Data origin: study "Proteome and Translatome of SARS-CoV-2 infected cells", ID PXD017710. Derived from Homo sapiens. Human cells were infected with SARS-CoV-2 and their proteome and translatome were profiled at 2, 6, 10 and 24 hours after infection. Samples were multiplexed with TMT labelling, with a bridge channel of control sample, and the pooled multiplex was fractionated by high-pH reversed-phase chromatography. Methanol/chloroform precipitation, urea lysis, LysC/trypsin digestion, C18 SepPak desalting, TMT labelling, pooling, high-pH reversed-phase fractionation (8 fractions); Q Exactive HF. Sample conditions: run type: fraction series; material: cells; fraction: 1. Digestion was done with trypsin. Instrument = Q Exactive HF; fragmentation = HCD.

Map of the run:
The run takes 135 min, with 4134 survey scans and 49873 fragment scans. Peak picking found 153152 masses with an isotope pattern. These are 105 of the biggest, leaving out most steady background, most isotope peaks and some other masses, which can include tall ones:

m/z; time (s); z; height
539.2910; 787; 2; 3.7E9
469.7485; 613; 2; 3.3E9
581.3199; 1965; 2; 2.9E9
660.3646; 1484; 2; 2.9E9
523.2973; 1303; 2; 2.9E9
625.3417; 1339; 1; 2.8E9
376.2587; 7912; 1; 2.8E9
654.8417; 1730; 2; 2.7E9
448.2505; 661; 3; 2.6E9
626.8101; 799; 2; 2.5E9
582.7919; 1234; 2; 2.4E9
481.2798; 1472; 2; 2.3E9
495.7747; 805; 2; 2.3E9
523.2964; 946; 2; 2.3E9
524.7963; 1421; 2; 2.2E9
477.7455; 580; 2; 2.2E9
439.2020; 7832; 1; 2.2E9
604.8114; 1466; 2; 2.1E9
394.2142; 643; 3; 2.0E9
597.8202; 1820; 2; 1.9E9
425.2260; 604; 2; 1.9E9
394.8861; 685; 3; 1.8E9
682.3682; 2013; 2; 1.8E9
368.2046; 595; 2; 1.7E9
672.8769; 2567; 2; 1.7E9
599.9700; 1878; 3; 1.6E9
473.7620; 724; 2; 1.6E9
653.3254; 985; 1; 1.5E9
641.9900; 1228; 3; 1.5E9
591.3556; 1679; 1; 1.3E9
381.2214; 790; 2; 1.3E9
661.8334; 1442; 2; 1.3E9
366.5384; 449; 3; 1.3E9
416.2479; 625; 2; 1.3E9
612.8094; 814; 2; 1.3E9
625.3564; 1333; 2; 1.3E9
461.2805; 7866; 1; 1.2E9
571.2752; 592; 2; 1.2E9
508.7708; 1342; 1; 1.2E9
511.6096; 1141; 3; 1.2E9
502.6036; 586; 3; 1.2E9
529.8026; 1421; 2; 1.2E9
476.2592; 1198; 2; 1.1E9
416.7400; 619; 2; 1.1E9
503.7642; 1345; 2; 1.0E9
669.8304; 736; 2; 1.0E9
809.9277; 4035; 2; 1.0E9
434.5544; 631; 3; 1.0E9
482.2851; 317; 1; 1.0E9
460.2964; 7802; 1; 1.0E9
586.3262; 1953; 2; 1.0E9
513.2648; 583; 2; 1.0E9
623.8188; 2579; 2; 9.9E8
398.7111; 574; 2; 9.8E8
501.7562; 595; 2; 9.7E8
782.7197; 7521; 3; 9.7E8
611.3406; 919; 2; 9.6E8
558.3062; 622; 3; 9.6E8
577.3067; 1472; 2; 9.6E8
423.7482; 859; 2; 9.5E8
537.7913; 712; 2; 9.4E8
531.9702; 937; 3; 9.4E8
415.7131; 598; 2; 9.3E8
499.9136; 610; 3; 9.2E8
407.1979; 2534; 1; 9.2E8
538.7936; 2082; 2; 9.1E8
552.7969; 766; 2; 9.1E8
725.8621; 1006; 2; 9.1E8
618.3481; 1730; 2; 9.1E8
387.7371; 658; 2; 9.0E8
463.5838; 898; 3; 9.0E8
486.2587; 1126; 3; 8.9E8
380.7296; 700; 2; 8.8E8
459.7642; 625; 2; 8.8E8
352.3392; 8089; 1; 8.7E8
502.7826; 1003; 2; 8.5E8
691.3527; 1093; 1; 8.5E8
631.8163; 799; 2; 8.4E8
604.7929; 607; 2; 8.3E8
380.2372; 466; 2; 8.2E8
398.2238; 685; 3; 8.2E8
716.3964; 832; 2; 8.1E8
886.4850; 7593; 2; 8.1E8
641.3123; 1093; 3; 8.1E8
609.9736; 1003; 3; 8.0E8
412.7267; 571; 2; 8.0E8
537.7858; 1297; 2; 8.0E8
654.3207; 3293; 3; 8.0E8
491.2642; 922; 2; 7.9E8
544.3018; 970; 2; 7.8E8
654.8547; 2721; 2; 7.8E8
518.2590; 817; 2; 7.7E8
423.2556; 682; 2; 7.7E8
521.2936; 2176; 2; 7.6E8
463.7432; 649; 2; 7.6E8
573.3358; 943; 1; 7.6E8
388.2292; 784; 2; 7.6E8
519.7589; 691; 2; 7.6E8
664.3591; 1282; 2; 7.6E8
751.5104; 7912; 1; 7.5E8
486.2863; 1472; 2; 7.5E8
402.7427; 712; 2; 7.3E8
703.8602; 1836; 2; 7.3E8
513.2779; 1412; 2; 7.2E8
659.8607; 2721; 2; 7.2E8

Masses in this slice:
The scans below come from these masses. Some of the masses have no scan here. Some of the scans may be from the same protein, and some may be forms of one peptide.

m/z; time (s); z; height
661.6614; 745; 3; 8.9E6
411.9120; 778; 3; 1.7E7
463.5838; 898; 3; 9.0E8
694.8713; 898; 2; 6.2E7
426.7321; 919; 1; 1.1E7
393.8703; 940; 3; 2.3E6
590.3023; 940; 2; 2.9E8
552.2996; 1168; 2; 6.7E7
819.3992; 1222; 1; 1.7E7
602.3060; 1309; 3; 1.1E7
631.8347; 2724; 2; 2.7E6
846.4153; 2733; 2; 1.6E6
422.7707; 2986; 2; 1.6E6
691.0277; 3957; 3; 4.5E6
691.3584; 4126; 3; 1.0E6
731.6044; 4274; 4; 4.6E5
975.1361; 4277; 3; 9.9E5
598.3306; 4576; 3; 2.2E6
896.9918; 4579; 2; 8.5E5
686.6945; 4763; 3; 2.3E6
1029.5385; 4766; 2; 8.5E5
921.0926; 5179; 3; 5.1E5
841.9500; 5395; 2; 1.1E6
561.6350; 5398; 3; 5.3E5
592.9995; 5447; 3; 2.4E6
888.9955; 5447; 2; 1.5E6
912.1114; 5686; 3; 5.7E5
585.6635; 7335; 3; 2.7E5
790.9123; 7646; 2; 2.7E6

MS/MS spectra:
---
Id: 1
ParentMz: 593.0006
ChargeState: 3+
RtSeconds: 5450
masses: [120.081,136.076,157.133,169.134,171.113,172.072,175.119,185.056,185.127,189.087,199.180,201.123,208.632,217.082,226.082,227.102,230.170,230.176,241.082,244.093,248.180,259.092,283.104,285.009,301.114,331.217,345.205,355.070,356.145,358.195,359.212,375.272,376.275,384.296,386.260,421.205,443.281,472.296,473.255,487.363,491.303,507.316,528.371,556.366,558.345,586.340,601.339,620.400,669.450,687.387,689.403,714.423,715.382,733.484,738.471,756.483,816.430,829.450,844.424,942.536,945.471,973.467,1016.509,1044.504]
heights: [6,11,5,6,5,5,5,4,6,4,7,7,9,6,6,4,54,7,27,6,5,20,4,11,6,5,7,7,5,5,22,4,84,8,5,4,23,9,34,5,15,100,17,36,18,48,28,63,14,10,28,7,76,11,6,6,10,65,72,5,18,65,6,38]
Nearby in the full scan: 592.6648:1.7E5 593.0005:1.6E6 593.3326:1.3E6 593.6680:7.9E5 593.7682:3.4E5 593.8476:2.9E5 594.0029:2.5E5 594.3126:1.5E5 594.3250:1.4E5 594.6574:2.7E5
Ranked matches: {"[+229.1629]-ENLEEEAIIMK[+229.1629]": "secure, 99%"}
Protein: NADH dehydrogenase [ubiquinone] 1 alpha subcomplex subunit 13 (NDUFA13, Q9P0J0)
Interpreted peaks:
AI-CO internal: 157.13
AI internal: 185.13
whole tag: 230.17
EE-H2O internal: 241.08
EE internal: 259.09
a1: 331.22
b1: 359.21
y1: 376.28
b2: 473.26
y2: 507.32
a3: 558.35
b3: 586.34
y3: 620.40
a4: 687.39
b4: 715.38
y4: 733.48
a5: 816.43
b5: 844.42
a6: 945.47
b6: 973.47
a7: 1016.51
b7: 1044.50

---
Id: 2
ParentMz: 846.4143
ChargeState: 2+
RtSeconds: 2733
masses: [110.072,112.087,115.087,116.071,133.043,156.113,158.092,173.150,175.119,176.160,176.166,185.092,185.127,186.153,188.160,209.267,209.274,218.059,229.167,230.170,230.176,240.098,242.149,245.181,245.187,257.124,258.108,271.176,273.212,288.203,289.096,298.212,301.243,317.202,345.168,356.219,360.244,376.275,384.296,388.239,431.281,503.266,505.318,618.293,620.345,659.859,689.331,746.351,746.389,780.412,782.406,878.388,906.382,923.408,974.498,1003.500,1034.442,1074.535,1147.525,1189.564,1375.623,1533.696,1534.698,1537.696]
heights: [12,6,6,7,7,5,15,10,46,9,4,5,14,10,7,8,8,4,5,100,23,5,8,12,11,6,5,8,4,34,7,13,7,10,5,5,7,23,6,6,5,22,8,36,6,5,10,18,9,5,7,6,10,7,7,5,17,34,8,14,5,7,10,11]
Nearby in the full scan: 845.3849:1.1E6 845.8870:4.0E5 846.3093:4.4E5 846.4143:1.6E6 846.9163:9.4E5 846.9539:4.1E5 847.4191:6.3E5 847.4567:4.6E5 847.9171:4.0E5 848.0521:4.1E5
Ranked matches: {"[+229.1629]-SADDAGC[+57.0215]QLQELR": "secure, 99%"}
Protein: MORC family CW-type zinc finger protein 3 (MORC3, Q14149)
Interpreted peaks:
R-NH3 immonium: 112.09
C(cam) immonium: 133.04
y1-NH3: 158.09
y1: 175.12
whole tag: 230.17
y2-NH3: 271.18
y2: 288.20
AGC[+57.0215] internal: 289.10
b1: 317.20
a2: 360.24
b2: 388.24
b3: 503.27
b4: 618.29
b5: 689.33
b6: 746.35
a7: 878.39
b7: 906.38
y8: 1003.50
b8: 1034.44
y9: 1074.54
b9: 1147.53
y10: 1189.56
y12: 1375.62

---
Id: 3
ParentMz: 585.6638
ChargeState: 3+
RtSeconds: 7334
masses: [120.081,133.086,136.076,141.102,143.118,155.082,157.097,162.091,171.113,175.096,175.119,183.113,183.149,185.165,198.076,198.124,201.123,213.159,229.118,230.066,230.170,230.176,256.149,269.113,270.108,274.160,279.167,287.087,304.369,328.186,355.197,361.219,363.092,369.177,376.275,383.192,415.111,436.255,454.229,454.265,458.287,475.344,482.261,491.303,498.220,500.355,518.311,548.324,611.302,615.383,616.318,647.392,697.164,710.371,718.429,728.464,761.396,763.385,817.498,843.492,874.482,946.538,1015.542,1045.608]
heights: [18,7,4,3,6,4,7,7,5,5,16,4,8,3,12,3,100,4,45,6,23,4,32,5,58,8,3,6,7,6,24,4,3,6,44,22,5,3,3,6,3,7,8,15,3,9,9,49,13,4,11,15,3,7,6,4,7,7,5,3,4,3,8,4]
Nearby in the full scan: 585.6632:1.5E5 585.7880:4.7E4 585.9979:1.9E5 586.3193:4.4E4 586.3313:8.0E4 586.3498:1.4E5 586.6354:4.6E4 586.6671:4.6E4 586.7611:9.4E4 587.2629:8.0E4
Ranked matches: {"DIVPGDIVEVAVGDK[+229.1629]": "secure, 99%"}
Protein: Sarcoplasmic/endoplasmic reticulum calcium ATPase 1 (ATP2A1, O14983) (or a close relative)
Interpreted peaks:
VA-CO internal: 143.12
PG internal: 155.08
VG internal: 157.10
VA internal: 171.11
IV-CO internal: 185.17
a2: 201.12
IV internal: 213.16
b2: 229.12
whole tag: 230.17
PGD internal: 270.11
b3: 328.19
VPGD internal: 369.18
y1: 376.28
PGDI internal: 383.19
a5: 454.27
b5: 482.26
y2: 491.30
y3: 548.32
PGDIVE internal: 611.30
y4: 647.39
b7: 710.37
y5: 718.43
y6: 817.50
y7: 946.54
y8: 1045.61

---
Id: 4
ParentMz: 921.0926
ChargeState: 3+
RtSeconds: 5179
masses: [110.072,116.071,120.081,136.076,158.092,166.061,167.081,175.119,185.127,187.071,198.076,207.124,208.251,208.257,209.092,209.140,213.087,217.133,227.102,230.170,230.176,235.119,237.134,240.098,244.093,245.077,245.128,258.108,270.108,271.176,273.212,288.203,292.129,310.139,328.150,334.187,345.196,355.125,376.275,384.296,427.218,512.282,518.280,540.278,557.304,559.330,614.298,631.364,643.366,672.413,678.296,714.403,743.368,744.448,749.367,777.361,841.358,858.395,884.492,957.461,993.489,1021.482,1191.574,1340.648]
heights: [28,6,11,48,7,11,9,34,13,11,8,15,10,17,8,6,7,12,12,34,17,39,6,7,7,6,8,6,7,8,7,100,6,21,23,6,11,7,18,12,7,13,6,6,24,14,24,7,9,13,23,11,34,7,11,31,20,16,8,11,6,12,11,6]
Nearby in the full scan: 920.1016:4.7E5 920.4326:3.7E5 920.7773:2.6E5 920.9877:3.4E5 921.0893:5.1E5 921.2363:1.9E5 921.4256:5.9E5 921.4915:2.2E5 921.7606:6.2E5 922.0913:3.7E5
Ranked matches: {"[+229.1629]-DGM[+15.9949]EYPFIGEGEPHVDGEPGDLR": "probable, 90%"}
Protein: DnaJ homolog subfamily B member 11 (DNAJB11, Q9UBS4)
Interpreted peaks:
H immonium: 110.07
F immonium: 120.08
Y immonium: 136.08
y1-NH3: 158.09
y1: 175.12
GE internal: 187.07
PH-CO internal: 207.12
EP-H2O internal: 209.09
HV-CO internal: 209.14
PF-CO internal: 217.13
EP internal: 227.10
whole tag: 230.17
PH internal: 235.12
HV internal: 237.13
GEG internal: 244.09
PF internal: 245.13
PGD internal: 270.11
y2-NH3: 271.18
y2: 288.20
PHV internal: 334.19
b1: 345.20
y5-NH3: 540.28
y5: 557.30
b4-CH4SO: 614.30
b4: 678.30
y7: 743.37
b5-CH4SO: 777.36
b5: 841.36
y8: 858.40
y9: 957.46
b7-CH4SO: 1021.48
y11: 1191.57

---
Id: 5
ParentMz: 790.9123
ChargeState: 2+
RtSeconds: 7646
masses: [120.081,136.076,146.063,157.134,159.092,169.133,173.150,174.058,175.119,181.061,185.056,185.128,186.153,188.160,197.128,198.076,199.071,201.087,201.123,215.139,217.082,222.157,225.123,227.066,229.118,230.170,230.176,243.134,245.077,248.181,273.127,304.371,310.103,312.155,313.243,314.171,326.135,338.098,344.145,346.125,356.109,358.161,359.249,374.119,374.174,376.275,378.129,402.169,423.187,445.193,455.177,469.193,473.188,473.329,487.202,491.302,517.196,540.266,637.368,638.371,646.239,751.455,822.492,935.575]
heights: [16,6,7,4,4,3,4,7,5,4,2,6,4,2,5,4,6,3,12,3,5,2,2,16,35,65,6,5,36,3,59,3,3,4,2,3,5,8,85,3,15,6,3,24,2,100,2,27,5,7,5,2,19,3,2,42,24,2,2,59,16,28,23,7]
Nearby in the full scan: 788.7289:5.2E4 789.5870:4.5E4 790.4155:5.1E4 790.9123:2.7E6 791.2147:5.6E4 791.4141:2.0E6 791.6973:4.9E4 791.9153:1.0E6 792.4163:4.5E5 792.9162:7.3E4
Ranked matches: {"[+42.0106]-MVEDELALFDK[+229.1629]": "secure, 99%"}
Protein: Kinetochore protein Spc25 (SPC25, Q9HBM1)
Interpreted peaks:
F immonium: 120.08
a1: 146.06
LA-CO internal: 157.13
b1: 174.06
LA internal: 185.13
VE-CO internal: 201.12
EL-CO internal: 215.14
ED-CO internal: 217.08
EL-H2O internal: 225.12
ED-H2O internal: 227.07
VE internal: 229.12
whole tag: 230.17
EL internal: 243.13
ED internal: 245.08
b2: 273.13
ELA internal: 314.17
VED-H2O internal: 326.14
VED internal: 344.15
EDE-H2O internal: 356.11
DEL internal: 358.16
y1-NH3: 359.25
EDE internal: 374.12
a3: 374.17
y1: 376.28
b3: 402.17
VEDE internal: 473.19
EDEL internal: 487.20
y2: 491.30
b4: 517.20
y3: 638.37
b5: 646.24
y4: 751.46
y5: 822.49
y6: 935.58

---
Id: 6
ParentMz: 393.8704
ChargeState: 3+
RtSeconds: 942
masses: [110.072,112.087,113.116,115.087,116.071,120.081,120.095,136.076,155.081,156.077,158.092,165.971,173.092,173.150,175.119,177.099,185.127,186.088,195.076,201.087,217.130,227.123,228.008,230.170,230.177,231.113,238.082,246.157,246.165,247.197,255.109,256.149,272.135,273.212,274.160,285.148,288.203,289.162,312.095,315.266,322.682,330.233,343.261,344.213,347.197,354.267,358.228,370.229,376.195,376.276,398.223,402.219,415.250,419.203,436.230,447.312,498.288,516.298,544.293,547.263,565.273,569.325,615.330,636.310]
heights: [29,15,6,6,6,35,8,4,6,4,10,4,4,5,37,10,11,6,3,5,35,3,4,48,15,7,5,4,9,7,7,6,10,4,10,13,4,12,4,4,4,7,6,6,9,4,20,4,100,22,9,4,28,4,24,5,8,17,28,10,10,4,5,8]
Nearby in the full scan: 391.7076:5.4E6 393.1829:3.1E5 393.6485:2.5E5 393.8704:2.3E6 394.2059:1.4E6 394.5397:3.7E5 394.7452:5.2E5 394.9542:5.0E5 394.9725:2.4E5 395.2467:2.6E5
Ranked matches: {"[+229.1629]-QGEAEFNR": "secure, 99%"}
Protein: Alpha-actinin-4 (ACTN4, O43707)
Interpreted peaks:
R-NH3 immonium: 112.09
F immonium: 120.08
y1-NH3: 158.09
y1: 175.12
whole tag: 230.17
y2-NH3: 272.14
y2: 289.16
a1: 330.23
b1: 358.23
b2-NH3: 398.22
b2: 415.25
y3-NH3: 419.20
y3: 436.23
a3: 516.30
b3: 544.29
y4-H2O: 547.26
y4: 565.27
b4: 615.33
y5: 636.31

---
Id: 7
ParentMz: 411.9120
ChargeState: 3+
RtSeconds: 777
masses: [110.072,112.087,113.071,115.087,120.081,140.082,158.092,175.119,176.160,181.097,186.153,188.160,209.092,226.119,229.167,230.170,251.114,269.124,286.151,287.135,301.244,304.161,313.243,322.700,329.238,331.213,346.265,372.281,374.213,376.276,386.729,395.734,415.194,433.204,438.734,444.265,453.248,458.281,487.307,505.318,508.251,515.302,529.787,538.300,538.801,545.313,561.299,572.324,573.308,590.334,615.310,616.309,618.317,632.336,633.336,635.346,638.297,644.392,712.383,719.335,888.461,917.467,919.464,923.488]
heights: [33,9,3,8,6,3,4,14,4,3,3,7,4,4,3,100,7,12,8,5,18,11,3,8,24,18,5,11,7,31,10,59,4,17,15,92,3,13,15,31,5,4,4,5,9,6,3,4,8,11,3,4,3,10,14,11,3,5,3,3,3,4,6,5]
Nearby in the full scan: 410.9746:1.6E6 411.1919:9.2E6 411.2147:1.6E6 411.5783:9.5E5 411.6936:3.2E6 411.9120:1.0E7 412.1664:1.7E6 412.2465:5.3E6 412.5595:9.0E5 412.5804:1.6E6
Ranked matches: {"[+229.1629]-VSAQNEK[+229.1629]": "probable, 85%"}
Protein: Titin (TTN, Q8WZ42)
Interpreted peaks:
whole tag: 230.17
a1: 301.24
b1: 329.24
y4²⁺: 374.21
y1: 376.28
y6²⁺: 453.25
b3: 487.31
y2: 505.32
b5-NH3: 712.38
y6-NH3: 888.46

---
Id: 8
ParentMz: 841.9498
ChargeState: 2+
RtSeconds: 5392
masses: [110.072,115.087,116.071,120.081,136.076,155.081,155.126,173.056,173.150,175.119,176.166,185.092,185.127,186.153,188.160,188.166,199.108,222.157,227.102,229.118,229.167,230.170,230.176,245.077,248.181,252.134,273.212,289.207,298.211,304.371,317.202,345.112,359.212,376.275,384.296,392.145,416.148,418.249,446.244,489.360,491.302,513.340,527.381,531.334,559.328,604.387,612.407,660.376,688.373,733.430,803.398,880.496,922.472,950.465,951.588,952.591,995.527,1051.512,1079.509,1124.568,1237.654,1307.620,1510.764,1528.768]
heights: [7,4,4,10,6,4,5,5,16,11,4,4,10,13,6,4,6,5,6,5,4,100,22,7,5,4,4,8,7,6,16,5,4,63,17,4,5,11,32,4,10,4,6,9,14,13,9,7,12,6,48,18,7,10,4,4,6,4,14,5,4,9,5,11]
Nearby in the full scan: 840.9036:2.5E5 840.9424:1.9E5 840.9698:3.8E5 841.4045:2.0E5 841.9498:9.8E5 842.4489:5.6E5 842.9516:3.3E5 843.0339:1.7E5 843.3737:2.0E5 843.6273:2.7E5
Ranked matches: {"[+229.1629]-SELEDFELDK[+229.1629]": "secure, 99%"}
Protein: Fanconi anemia group I protein (FANCI, Q9NVI1)
Interpreted peaks:
F immonium: 120.08
LD internal: 229.12
whole tag: 230.17
ED internal: 245.08
a1: 289.21
b1: 317.20
y1: 376.28
EDF internal: 392.15
a2: 418.25
b2: 446.24
y2: 491.30
a3: 531.33
b3: 559.33
y3: 604.39
a4: 660.38
b4: 688.37
y4: 733.43
b5: 803.40
y5: 880.50
a6: 922.47
b6: 950.47
y6: 995.53
a7: 1051.51
b7: 1079.51
y7: 1124.57
y8: 1237.65
b9: 1307.62

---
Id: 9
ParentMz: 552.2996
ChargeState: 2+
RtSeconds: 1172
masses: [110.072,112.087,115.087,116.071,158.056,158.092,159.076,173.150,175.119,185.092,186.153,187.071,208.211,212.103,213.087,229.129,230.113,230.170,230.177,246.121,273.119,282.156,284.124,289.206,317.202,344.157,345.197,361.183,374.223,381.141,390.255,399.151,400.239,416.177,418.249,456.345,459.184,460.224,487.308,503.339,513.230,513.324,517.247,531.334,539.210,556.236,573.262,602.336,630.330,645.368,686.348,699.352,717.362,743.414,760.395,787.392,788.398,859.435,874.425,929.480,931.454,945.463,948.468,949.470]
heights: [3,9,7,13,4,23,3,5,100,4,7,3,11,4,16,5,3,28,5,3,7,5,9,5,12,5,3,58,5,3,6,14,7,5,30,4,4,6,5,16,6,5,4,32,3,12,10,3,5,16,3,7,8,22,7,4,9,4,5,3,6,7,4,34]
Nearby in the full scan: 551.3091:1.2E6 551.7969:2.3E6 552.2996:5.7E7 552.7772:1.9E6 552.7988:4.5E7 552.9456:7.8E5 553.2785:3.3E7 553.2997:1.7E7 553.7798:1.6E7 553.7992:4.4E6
Ranked matches: {"[+229.1629]-STLPDADR": "secure, 99%"}
Protein: Alpha-actinin-4 (ACTN4, O43707)
Interpreted peaks:
R-NH3 immonium: 112.09
y1-NH3: 158.09
DA-CO internal: 159.08
y1: 175.12
PD-CO internal: 185.09
DA internal: 187.07
PD internal: 213.09
whole tag: 230.17
y2-NH3: 273.12
PDA internal: 284.12
a1: 289.21
b1: 317.20
y3-NH3: 344.16
y3: 361.18
a2: 390.26
PDAD internal: 399.15
b2-H2O: 400.24
b2: 418.25
y4-NH3: 459.18
a3: 503.34
b3-H2O: 513.32
b3: 531.33
y5-NH3: 556.24
y5: 573.26
y6: 686.35
b5: 743.41
y7: 787.39
b7: 929.48

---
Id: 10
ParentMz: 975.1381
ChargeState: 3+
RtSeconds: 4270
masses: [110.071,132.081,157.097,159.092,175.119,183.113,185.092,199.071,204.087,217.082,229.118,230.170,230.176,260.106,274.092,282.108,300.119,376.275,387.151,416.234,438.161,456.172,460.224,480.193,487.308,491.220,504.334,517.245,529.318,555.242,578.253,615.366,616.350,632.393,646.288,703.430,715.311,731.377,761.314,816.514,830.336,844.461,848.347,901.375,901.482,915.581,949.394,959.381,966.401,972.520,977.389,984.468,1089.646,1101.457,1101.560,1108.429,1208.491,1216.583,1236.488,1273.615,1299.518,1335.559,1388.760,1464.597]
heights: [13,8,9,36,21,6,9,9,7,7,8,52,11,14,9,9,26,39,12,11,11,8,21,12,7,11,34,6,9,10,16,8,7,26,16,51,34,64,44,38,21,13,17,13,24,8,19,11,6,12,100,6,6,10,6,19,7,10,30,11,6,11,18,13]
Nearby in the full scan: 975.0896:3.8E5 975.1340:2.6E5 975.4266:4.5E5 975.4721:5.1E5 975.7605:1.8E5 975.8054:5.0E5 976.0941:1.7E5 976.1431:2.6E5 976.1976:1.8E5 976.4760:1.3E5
Ranked matches: {"[+229.1629]-DDGEDSEMQVEAPSDSSVIAQQK[+229.1629]": "secure, 99%"}
Protein: Cleavage and polyadenylation specificity factor subunit 2 (CPSF2, Q9P2I0)
Interpreted peaks:
PS-CO internal: 157.10
PS internal: 185.09
SE-H2O internal: 199.07
SE internal: 217.08
VE internal: 229.12
whole tag: 230.17
MQ internal: 260.11
PSD-H2O internal: 282.11
PSD internal: 300.12
y1: 376.28
PSDS internal: 387.15
b2: 460.22
y2-NH3: 487.31
y2: 504.33
b3: 517.25
y3-NH3: 615.37
y3: 632.39
b4: 646.29
y4: 703.43
b5: 761.31
y5: 816.51
b6-H2O: 830.34
y14²⁺: 844.46
b6: 848.35
y6: 915.58
a7: 949.39
b7-H2O: 959.38
b7: 977.39
y8: 1089.65
b8: 1108.43
a9: 1208.49
b9: 1236.49
b10: 1335.56
y11: 1388.76
b11: 1464.60

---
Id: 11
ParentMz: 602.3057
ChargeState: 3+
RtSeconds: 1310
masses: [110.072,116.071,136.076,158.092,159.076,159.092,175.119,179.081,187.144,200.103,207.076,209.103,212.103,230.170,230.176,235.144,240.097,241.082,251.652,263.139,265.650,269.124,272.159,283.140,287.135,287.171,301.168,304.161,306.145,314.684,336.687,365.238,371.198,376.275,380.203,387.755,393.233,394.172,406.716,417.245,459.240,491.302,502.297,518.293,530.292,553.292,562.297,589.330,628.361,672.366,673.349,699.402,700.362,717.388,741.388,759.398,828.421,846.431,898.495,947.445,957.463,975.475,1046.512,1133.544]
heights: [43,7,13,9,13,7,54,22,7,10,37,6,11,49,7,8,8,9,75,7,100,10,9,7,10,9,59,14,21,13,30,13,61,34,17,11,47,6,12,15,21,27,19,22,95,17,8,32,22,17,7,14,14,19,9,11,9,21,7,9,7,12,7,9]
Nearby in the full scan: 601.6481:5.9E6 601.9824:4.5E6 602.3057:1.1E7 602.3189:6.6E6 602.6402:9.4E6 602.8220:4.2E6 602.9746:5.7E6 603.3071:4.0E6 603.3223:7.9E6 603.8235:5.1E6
Ranked matches: {"[+229.1629]-YHAASAEEQATIER": "secure, 99%"}
Protein: Small ribosomal subunit protein uS7m (MRPS7, Q9Y2R9)
Interpreted peaks:
H immonium: 110.07
Y immonium: 136.08
y1-NH3: 158.09
AS internal: 159.08
y1: 175.12
QA internal: 200.10
HA internal: 209.10
whole tag: 230.17
b2²⁺: 265.65
y2-NH3: 287.14
b3²⁺: 301.17
y2: 304.16
b4²⁺: 336.69
a1: 365.24
b5-H2O²⁺: 371.20
b5²⁺: 380.20
b1: 393.23
b6-H2O²⁺: 406.72
y3: 417.25
a2: 502.30
y4: 518.29
b2: 530.29
y5: 589.33
b4: 672.37
y6-NH3: 700.36
y6: 717.39
b5-H2O: 741.39
b5: 759.40
y7-H2O: 828.42
y7: 846.43
y8-H2O: 957.46
y8: 975.48
y9: 1046.51
y10: 1133.54

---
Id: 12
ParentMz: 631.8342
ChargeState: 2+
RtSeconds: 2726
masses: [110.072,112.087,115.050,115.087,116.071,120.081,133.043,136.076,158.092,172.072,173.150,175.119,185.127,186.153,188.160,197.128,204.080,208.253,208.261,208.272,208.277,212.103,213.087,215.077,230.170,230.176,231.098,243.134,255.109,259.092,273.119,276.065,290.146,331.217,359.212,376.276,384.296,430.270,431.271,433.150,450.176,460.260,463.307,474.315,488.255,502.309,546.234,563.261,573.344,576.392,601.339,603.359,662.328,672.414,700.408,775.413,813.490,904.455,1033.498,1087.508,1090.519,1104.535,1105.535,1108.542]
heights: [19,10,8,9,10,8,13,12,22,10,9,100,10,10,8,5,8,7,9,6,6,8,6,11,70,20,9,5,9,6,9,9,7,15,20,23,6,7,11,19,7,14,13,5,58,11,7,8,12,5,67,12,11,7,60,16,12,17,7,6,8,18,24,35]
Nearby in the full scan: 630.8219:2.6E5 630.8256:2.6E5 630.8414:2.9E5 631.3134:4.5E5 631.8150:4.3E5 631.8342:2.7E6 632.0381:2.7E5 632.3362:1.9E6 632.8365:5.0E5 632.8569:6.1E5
Ranked matches: {"[+229.1629]-EEIVIC[+57.0215]DR": "secure, 99%"}
Protein: Ubiquilin-4 (UBQLN4, Q9NRR5)
Interpreted peaks:
R-NH3 immonium: 112.09
C(cam) immonium: 133.04
y1-NH3: 158.09
y1: 175.12
whole tag: 230.17
EI internal: 243.13
y2-NH3: 273.12
C[+57.0215]D internal: 276.07
y2: 290.15
a1: 331.22
b1: 359.21
y3-NH3: 433.15
y3: 450.18
a2: 460.26
b2: 488.26
y4-NH3: 546.23
y4: 563.26
a3: 573.34
b3: 601.34
y5: 662.33
a4: 672.41
b4: 700.41
y6: 775.41
b5: 813.49
y7: 904.46

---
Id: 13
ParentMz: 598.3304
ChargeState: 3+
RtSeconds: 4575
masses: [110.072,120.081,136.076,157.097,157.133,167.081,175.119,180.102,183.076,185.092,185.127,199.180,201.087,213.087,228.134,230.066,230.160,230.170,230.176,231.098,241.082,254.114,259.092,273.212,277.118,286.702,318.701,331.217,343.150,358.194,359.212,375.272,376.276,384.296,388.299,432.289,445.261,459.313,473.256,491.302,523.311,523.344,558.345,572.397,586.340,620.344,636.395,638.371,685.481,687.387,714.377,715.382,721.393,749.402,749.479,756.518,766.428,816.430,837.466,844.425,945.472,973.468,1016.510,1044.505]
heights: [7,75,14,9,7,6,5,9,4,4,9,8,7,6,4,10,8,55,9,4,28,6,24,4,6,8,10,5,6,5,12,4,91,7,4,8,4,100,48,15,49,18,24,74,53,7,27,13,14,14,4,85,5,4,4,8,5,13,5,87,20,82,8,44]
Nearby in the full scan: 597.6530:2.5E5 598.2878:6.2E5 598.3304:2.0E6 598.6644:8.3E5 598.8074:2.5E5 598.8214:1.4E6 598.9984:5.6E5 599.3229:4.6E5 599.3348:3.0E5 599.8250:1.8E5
Against scan 1, the neutral mass is about 15.99 Da heavier. Shared peaks include scan 1's b1, b2, b3, b4, b5, b6, b7 and y1. Moved by the same mass: that scan's y2 to 523.31, y3 to 636.40, y4 to 749.48.
Ranked matches: {"[+229.1629]-ENLEEEAIIM[+15.9949]K[+229.1629]": "secure, 99%"}
Protein: NADH dehydrogenase [ubiquinone] 1 alpha subcomplex subunit 13 (NDUFA13, Q9P0J0)
Interpreted peaks:
AI-CO internal: 157.13
EA-H2O internal: 183.08
AI internal: 185.13
EA internal: 201.09
NL internal: 228.13
whole tag: 230.17
EE-CO internal: 231.10
EE-H2O internal: 241.08
EE internal: 259.09
y3-CH4SO²⁺: 286.70
y3²⁺: 318.70
a1: 331.22
b1: 359.21
y1: 376.28
a2: 445.26
y2-CH4SO: 459.31
b2: 473.26
y2: 523.31
a3: 558.35
y3-CH4SO: 572.40
b3: 586.34
y3: 636.40
y4-CH4SO: 685.48
a4: 687.39
b4: 715.38
y4: 749.48
y5-CH4SO: 756.52
a5: 816.43
b5: 844.43
a6: 945.47
b6: 973.47
a7: 1016.51
b7: 1044.51

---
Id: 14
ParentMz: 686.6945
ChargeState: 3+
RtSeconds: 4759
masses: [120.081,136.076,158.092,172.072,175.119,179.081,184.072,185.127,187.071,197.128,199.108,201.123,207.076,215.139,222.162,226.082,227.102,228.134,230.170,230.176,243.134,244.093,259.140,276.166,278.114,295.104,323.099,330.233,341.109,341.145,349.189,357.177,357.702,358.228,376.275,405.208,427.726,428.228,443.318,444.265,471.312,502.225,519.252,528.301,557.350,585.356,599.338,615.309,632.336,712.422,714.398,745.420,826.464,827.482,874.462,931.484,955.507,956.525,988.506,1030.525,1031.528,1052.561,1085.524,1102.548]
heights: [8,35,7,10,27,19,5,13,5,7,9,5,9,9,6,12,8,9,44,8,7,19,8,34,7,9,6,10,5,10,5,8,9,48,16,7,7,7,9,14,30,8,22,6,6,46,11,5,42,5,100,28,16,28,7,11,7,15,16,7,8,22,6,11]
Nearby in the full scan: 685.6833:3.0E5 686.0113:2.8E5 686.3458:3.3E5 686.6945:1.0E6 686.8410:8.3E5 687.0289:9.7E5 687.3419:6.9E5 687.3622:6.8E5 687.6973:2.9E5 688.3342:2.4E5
Ranked matches: {"[+229.1629]-QINELENGGEILNETR": "secure, 99%"}
Protein: Glutamyl-tRNA(Gln) amidotransferase subunit B, mitochondrial (GATB, O75879)
Interpreted peaks:
y1-NH3: 158.09
NG internal: 172.07
y1: 175.12
GE internal: 187.07
EL-CO internal: 215.14
NE-H2O internal: 226.08
IN internal: 228.13
whole tag: 230.17
EL internal: 243.13
NE internal: 244.09
y2-NH3: 259.14
y2: 276.17
a1: 330.23
INE internal: 357.18
b1: 358.23
y3: 405.21
a2: 443.32
b2: 471.31
y4-NH3: 502.23
y4: 519.25
b3: 585.36
y5-NH3: 615.31
y5: 632.34
b4: 714.40
y6: 745.42
b5: 827.48
y7: 874.46
y8: 931.48
b6: 956.53
y9: 988.51
b7-H2O: 1052.56
y10-NH3: 1085.52
y10: 1102.55

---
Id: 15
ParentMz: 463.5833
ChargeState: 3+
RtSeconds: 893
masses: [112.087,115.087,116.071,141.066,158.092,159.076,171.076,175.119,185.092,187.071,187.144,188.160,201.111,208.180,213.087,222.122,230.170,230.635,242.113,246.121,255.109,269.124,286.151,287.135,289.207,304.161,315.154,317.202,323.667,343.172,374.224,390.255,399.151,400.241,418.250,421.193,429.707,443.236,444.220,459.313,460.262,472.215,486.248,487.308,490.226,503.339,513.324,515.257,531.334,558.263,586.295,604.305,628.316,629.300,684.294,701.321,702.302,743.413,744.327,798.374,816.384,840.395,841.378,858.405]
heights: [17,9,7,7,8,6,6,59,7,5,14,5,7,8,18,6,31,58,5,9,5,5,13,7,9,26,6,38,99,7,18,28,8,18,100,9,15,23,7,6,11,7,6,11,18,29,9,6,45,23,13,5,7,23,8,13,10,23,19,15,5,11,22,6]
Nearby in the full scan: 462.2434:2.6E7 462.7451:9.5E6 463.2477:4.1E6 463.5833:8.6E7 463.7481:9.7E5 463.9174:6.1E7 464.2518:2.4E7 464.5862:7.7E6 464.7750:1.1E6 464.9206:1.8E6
Compared with scan 9, the neutral mass is about 285.14 Da heavier. Shared peaks include scan 9's b1, b2, b3, b5 and y1. Shifted by that mass: scan 9's y5 to 858.41 (y7 here).
Ranked matches: {"[+229.1629]-STLPDADRER": "secure, 99%"}
Protein: Alpha-actinin-4 (ACTN4, O43707)
Interpreted peaks:
R-NH3 immonium: 112.09
y1-NH3: 158.09
DA-CO internal: 159.08
y1: 175.12
PD-CO internal: 185.09
DA internal: 187.07
PD internal: 213.09
y3-NH3²⁺: 222.12
whole tag: 230.17
y3²⁺: 230.64
y2-H2O: 286.15
y2-NH3: 287.14
a1: 289.21
y2: 304.16
y5-NH3²⁺: 315.15
b1: 317.20
y5²⁺: 323.67
ADR internal: 343.17
a2: 390.26
PDAD internal: 399.15
b2-H2O: 400.24
b2: 418.25
y7-NH3²⁺: 421.19
y7²⁺: 429.71
y3-NH3: 443.24
y3: 460.26
ADRE internal: 472.22
y8²⁺: 486.25
a3: 503.34
b3-H2O: 513.32
b3: 531.33
y4-NH3: 558.26
y5-H2O: 628.32
y5-NH3: 629.30
PDADRE internal: 684.29
b5: 743.41
y6-NH3: 744.33
y7-H2O: 840.40
y7-NH3: 841.38
y7: 858.41

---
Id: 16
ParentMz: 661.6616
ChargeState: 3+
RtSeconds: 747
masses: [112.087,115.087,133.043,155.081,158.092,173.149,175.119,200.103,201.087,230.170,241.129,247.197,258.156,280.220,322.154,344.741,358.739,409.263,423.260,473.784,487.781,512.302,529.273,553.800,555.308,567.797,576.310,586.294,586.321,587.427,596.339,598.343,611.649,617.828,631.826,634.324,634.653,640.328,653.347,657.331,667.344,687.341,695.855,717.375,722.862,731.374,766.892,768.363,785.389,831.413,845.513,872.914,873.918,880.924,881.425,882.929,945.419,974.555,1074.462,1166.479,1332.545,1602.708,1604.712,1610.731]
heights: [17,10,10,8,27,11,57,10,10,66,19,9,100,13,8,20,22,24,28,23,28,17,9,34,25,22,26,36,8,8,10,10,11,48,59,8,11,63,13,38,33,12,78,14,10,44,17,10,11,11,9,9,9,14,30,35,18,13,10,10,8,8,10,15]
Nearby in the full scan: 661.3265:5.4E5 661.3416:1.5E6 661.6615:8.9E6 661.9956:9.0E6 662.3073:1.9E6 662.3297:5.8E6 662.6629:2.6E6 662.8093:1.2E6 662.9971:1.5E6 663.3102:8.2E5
Ranked matches: {"[+229.1629]-K[+229.1629]EEEC[+57.0215]QAGAAEM[+15.9949]R": "secure, 99%"}
Protein: CDK5 regulatory subunit-associated protein 3 (CDK5RAP3, Q96JB5)
Interpreted peaks:
R-NH3 immonium: 112.09
C(cam) immonium: 133.04
y1-NH3: 158.09
y1: 175.12
AGA internal: 200.10
whole tag: 230.17
y2-CH4SO: 258.16
y2: 322.15
b2²⁺: 358.74
b3²⁺: 423.26
b4²⁺: 487.78
y5-CH4SO: 529.27
b5²⁺: 567.80
y6-CH4SO: 586.29
b1: 587.43
b6²⁺: 631.83
parent-CH4SO³⁺: 640.33
y7-CH4SO: 657.33
b7²⁺: 667.34
b8-NH3²⁺: 687.34
b8²⁺: 695.86
b9-NH3²⁺: 722.86
b9²⁺: 731.37
b10²⁺: 766.89
y8-CH4SO: 785.39
b11²⁺: 831.41
b3: 845.51
y9-CH4SO: 945.42
b4: 974.56
y10-CH4SO: 1074.46
y12-CH4SO: 1332.55

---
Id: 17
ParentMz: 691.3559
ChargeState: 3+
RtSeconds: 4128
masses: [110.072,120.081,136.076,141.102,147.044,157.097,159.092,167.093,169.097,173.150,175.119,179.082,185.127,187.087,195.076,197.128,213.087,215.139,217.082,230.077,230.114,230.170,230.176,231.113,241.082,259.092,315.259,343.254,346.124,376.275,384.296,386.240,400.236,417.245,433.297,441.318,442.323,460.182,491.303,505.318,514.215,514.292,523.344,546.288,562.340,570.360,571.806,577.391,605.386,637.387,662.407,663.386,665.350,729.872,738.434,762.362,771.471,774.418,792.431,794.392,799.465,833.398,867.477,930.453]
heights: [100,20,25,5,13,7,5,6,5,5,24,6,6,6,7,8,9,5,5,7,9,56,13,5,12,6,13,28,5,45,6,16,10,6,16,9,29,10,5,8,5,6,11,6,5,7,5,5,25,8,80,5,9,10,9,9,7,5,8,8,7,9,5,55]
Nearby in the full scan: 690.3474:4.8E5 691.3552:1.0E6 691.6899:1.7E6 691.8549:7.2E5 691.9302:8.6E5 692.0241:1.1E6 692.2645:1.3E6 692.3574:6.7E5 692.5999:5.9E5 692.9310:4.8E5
Ranked matches: {"[+229.1629]-IVYGHLDDPASQ[+0.9840]EIER": "secure, 98%"}
Protein: Aconitate hydratase, mitochondrial (ACO2, Q99798)
Interpreted peaks:
H immonium: 110.07
Y immonium: 136.08
PA-CO internal: 141.10
PA internal: 169.10
y1: 175.12
DP internal: 213.09
SQ[+0.9840] internal: 217.08
whole tag: 230.17
Q[+0.9840]E-H2O internal: 241.08
Q[+0.9840]E internal: 259.09
a1: 315.26
b1: 343.25
SQ[+0.9840]E internal: 346.12
b5²⁺: 400.24
y3: 417.25
b2: 442.32
PASQ[+0.9840]E internal: 514.22
b7²⁺: 514.29
y4: 546.29
b8²⁺: 571.81
a3: 577.39
b3: 605.39
b4: 662.41
y6: 762.36
a5: 771.47
b5: 799.47
y7: 833.40
y8: 930.45

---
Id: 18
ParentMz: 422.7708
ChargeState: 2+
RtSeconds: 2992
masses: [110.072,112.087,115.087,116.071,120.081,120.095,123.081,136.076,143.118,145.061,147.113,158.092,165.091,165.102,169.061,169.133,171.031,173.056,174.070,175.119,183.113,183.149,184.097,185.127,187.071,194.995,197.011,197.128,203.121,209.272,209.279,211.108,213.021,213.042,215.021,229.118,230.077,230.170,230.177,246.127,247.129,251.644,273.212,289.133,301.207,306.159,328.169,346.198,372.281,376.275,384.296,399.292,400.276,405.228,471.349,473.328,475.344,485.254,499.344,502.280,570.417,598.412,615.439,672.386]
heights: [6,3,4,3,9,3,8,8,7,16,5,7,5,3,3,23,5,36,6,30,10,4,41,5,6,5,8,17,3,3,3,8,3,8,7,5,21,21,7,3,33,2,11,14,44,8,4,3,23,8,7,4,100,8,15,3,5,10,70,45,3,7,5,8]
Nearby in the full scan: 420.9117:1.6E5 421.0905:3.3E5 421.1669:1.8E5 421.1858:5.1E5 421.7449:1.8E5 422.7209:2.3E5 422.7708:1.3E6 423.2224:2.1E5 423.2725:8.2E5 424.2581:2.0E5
Ranked matches: no confident match

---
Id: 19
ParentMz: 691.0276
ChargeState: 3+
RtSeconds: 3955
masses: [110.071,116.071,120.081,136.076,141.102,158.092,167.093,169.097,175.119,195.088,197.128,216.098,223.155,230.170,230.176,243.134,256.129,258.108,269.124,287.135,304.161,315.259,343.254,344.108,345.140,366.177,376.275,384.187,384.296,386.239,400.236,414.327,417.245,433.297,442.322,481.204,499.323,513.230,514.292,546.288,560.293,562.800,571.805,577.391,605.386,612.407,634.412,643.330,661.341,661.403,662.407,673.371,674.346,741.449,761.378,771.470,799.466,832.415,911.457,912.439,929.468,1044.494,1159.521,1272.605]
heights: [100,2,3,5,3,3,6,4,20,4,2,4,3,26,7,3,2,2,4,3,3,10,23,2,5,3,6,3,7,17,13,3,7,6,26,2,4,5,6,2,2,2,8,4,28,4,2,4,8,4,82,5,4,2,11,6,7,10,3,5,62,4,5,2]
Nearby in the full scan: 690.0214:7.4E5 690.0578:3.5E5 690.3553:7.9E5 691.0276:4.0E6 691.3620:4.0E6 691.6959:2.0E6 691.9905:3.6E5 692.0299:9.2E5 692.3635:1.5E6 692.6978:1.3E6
Relative to scan 17, this peptide measures about 0.98 Da lighter. Recurring here: scan 17's b4, b5, b5²⁺, b7²⁺, b8²⁺, y1, y3 and y4. Shifted by that mass: that scan's y6 to 761.38, y7 to 832.42, y8 to 929.47.
Ranked matches: {"[+229.1629]-IVYGHLDDPASQEIER": "secure, 99%"}
Protein: Aconitate hydratase, mitochondrial (ACO2, Q99798)
Interpreted peaks:
H immonium: 110.07
Y immonium: 136.08
PA-CO internal: 141.10
y1-NH3: 158.09
GH-CO internal: 167.09
PA internal: 169.10
y1: 175.12
GH internal: 195.09
SQ internal: 216.10
whole tag: 230.17
EI internal: 243.13
PAS internal: 256.13
QE internal: 258.11
y2-NH3: 287.14
y2: 304.16
a1: 315.26
b1: 343.25
SQE internal: 345.14
HLD internal: 366.18
PASQ internal: 384.19
b5²⁺: 400.24
a2: 414.33
y3: 417.25
b2: 442.32
HLDD internal: 481.20
PASQE internal: 513.23
b7²⁺: 514.29
y4: 546.29
b8-H2O²⁺: 562.80
b8²⁺: 571.81
a3: 577.39
b3: 605.39
a4: 634.41
b4: 662.41
y5: 674.35
y6: 761.38
a5: 771.47
b5: 799.47
y7: 832.42
y8-H2O: 911.46
y8-NH3: 912.44
y8: 929.47
y9: 1044.49
y10: 1159.52
y11: 1272.61

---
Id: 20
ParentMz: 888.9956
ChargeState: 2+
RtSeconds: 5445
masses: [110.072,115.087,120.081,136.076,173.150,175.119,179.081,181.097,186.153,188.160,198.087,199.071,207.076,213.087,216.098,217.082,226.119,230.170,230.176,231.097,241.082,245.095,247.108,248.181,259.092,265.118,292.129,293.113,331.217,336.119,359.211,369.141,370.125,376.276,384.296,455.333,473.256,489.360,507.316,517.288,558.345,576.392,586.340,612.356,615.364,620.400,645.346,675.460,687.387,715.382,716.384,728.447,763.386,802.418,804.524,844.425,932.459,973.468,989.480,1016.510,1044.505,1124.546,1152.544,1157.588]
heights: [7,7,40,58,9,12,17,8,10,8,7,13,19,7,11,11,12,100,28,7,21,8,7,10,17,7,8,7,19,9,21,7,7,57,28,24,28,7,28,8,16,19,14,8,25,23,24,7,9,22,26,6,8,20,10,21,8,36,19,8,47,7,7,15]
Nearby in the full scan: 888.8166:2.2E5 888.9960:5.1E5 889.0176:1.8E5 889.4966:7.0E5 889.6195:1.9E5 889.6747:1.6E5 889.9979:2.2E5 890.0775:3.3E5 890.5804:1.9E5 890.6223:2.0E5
The same neutral mass as scan 1, at another charge and at about the same time. Recurring here: scan 1's b3, b4, b5, b6, b7, y1, y2 and y3.
Ranked matches: {"[+229.1629]-ENLEEEAIIMK[+229.1629]": "secure, 99%"}
Protein: NADH dehydrogenase [ubiquinone] 1 alpha subcomplex subunit 13 (NDUFA13, Q9P0J0)
Interpreted peaks:
whole tag: 230.17
a1: 331.22
b1: 359.21
y1: 376.28
b2: 473.26
y2: 507.32
a3: 558.35
b3: 586.34
y3: 620.40
a4: 687.39
b4: 715.38
y5: 804.52
b5: 844.43
b6: 973.47
a7: 1016.51
b7: 1044.51
b8: 1157.59

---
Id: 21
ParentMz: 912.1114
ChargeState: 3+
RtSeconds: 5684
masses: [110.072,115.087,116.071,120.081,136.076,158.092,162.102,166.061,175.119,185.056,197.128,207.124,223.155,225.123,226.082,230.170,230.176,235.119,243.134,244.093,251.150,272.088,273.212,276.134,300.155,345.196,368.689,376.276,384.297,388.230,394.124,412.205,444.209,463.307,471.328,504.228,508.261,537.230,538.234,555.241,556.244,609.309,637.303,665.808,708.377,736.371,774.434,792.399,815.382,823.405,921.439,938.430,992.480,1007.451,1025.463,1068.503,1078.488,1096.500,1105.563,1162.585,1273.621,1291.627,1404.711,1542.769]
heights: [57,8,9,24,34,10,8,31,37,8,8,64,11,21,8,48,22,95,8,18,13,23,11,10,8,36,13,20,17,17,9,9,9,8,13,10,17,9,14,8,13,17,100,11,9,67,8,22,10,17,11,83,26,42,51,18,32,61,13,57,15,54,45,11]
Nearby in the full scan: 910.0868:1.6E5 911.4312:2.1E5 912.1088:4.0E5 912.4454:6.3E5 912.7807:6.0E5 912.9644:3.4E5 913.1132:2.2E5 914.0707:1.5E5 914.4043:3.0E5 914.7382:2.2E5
Ranked matches: {"[+229.1629]-DYEVSDSAPHLEGLAEFQENVR": "secure, 99%"}
Protein: Kinetochore protein Spc25 (SPC25, Q9HBM1)
Interpreted peaks:
H immonium: 110.07
F immonium: 120.08
Y immonium: 136.08
y1-NH3: 158.09
y1: 175.12
PH-CO internal: 207.12
HL-CO internal: 223.16
LE-H2O internal: 225.12
EN-H2O internal: 226.08
whole tag: 230.17
PH internal: 235.12
LE internal: 243.13
EN internal: 244.09
HL internal: 251.15
FQ internal: 276.13
LEG internal: 300.16
b1: 345.20
y3: 388.23
b2: 508.26
a3: 609.31
b3: 637.30
b10²⁺: 665.81
a4: 708.38
b4: 736.37
y6: 792.40
b13²⁺: 815.38
b5: 823.41
y7: 921.44
b6: 938.43
y8: 992.48
b7-H2O: 1007.45
b7: 1025.46
a8: 1068.50
b8-H2O: 1078.49
b8: 1096.50
y9: 1105.56
y10: 1162.59
y11-H2O: 1273.62
y11: 1291.63
y12: 1404.71

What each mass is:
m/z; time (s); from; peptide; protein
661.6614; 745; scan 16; [+229.1629]-K[+229.1629]EEEC[+57.0215]QAGAAEM[+15.9949]R; CDK5RAP3
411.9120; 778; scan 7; [+229.1629]-VSAQNEK[+229.1629]; TTN
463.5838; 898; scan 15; [+229.1629]-STLPDADRER; ACTN4
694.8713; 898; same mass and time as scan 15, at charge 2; [+229.1629]-STLPDADRER; ACTN4
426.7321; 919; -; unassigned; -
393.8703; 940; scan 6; [+229.1629]-QGEAEFNR; ACTN4
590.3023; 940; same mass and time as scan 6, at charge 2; [+229.1629]-QGEAEFNR; ACTN4
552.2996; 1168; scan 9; [+229.1629]-STLPDADR; ACTN4
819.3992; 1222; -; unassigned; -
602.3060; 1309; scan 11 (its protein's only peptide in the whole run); [+229.1629]-YHAASAEEQATIER; MRPS7 (rests on one peptide)
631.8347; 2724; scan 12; [+229.1629]-EEIVIC[+57.0215]DR; UBQLN4
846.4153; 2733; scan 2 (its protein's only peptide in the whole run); [+229.1629]-SADDAGC[+57.0215]QLQELR; MORC3 (rests on one peptide)
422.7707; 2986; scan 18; unassigned; -
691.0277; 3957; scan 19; [+229.1629]-IVYGHLDDPASQEIER; ACO2
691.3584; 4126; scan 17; [+229.1629]-IVYGHLDDPASQ[+0.9840]EIER; ACO2
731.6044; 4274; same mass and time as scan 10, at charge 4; [+229.1629]-DDGEDSEMQVEAPSDSSVIAQQK[+229.1629]; CPSF2
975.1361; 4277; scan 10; [+229.1629]-DDGEDSEMQVEAPSDSSVIAQQK[+229.1629]; CPSF2
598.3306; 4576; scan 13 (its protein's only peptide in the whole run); [+229.1629]-ENLEEEAIIM[+15.9949]K[+229.1629]; NDUFA13 (rests on one peptide)
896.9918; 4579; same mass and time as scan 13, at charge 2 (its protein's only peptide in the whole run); [+229.1629]-ENLEEEAIIM[+15.9949]K[+229.1629]; NDUFA13 (rests on one peptide)
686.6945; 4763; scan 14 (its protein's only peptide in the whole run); [+229.1629]-QINELENGGEILNETR; GATB (rests on one peptide)
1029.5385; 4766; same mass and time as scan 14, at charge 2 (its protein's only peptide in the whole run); [+229.1629]-QINELENGGEILNETR; GATB (rests on one peptide)
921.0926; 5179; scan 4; [+229.1629]-DGM[+15.9949]EYPFIGEGEPHVDGEPGDLR; DNAJB11
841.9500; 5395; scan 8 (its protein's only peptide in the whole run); [+229.1629]-SELEDFELDK[+229.1629]; FANCI (rests on one peptide)
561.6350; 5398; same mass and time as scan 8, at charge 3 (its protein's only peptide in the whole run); [+229.1629]-SELEDFELDK[+229.1629]; FANCI (rests on one peptide)
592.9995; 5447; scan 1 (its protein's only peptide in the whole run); [+229.1629]-ENLEEEAIIMK[+229.1629]; NDUFA13 (rests on one peptide)
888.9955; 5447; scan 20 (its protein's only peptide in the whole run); [+229.1629]-ENLEEEAIIMK[+229.1629]; NDUFA13 (rests on one peptide)
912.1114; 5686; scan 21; [+229.1629]-DYEVSDSAPHLEGLAEFQENVR; SPC25
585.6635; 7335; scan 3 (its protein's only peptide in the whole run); DIVPGDIVEVAVGDK[+229.1629]; ATP2A1 (or a close relative) (rests on one peptide)
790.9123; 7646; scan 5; [+42.0106]-MVEDELALFDK[+229.1629]; SPC25

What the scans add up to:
- Scans 5 and 21: 2 peptides of Kinetochore protein Spc25 (SPC25, Q9HBM1). These scans cover residues 1-11 and 181-202 of its 224 residues.
- Scans 6, 9 and 15: 3 peptides of Alpha-actinin-4 (ACTN4, O43707). These scans cover residues 575-584 and 806-813 of its 911 residues.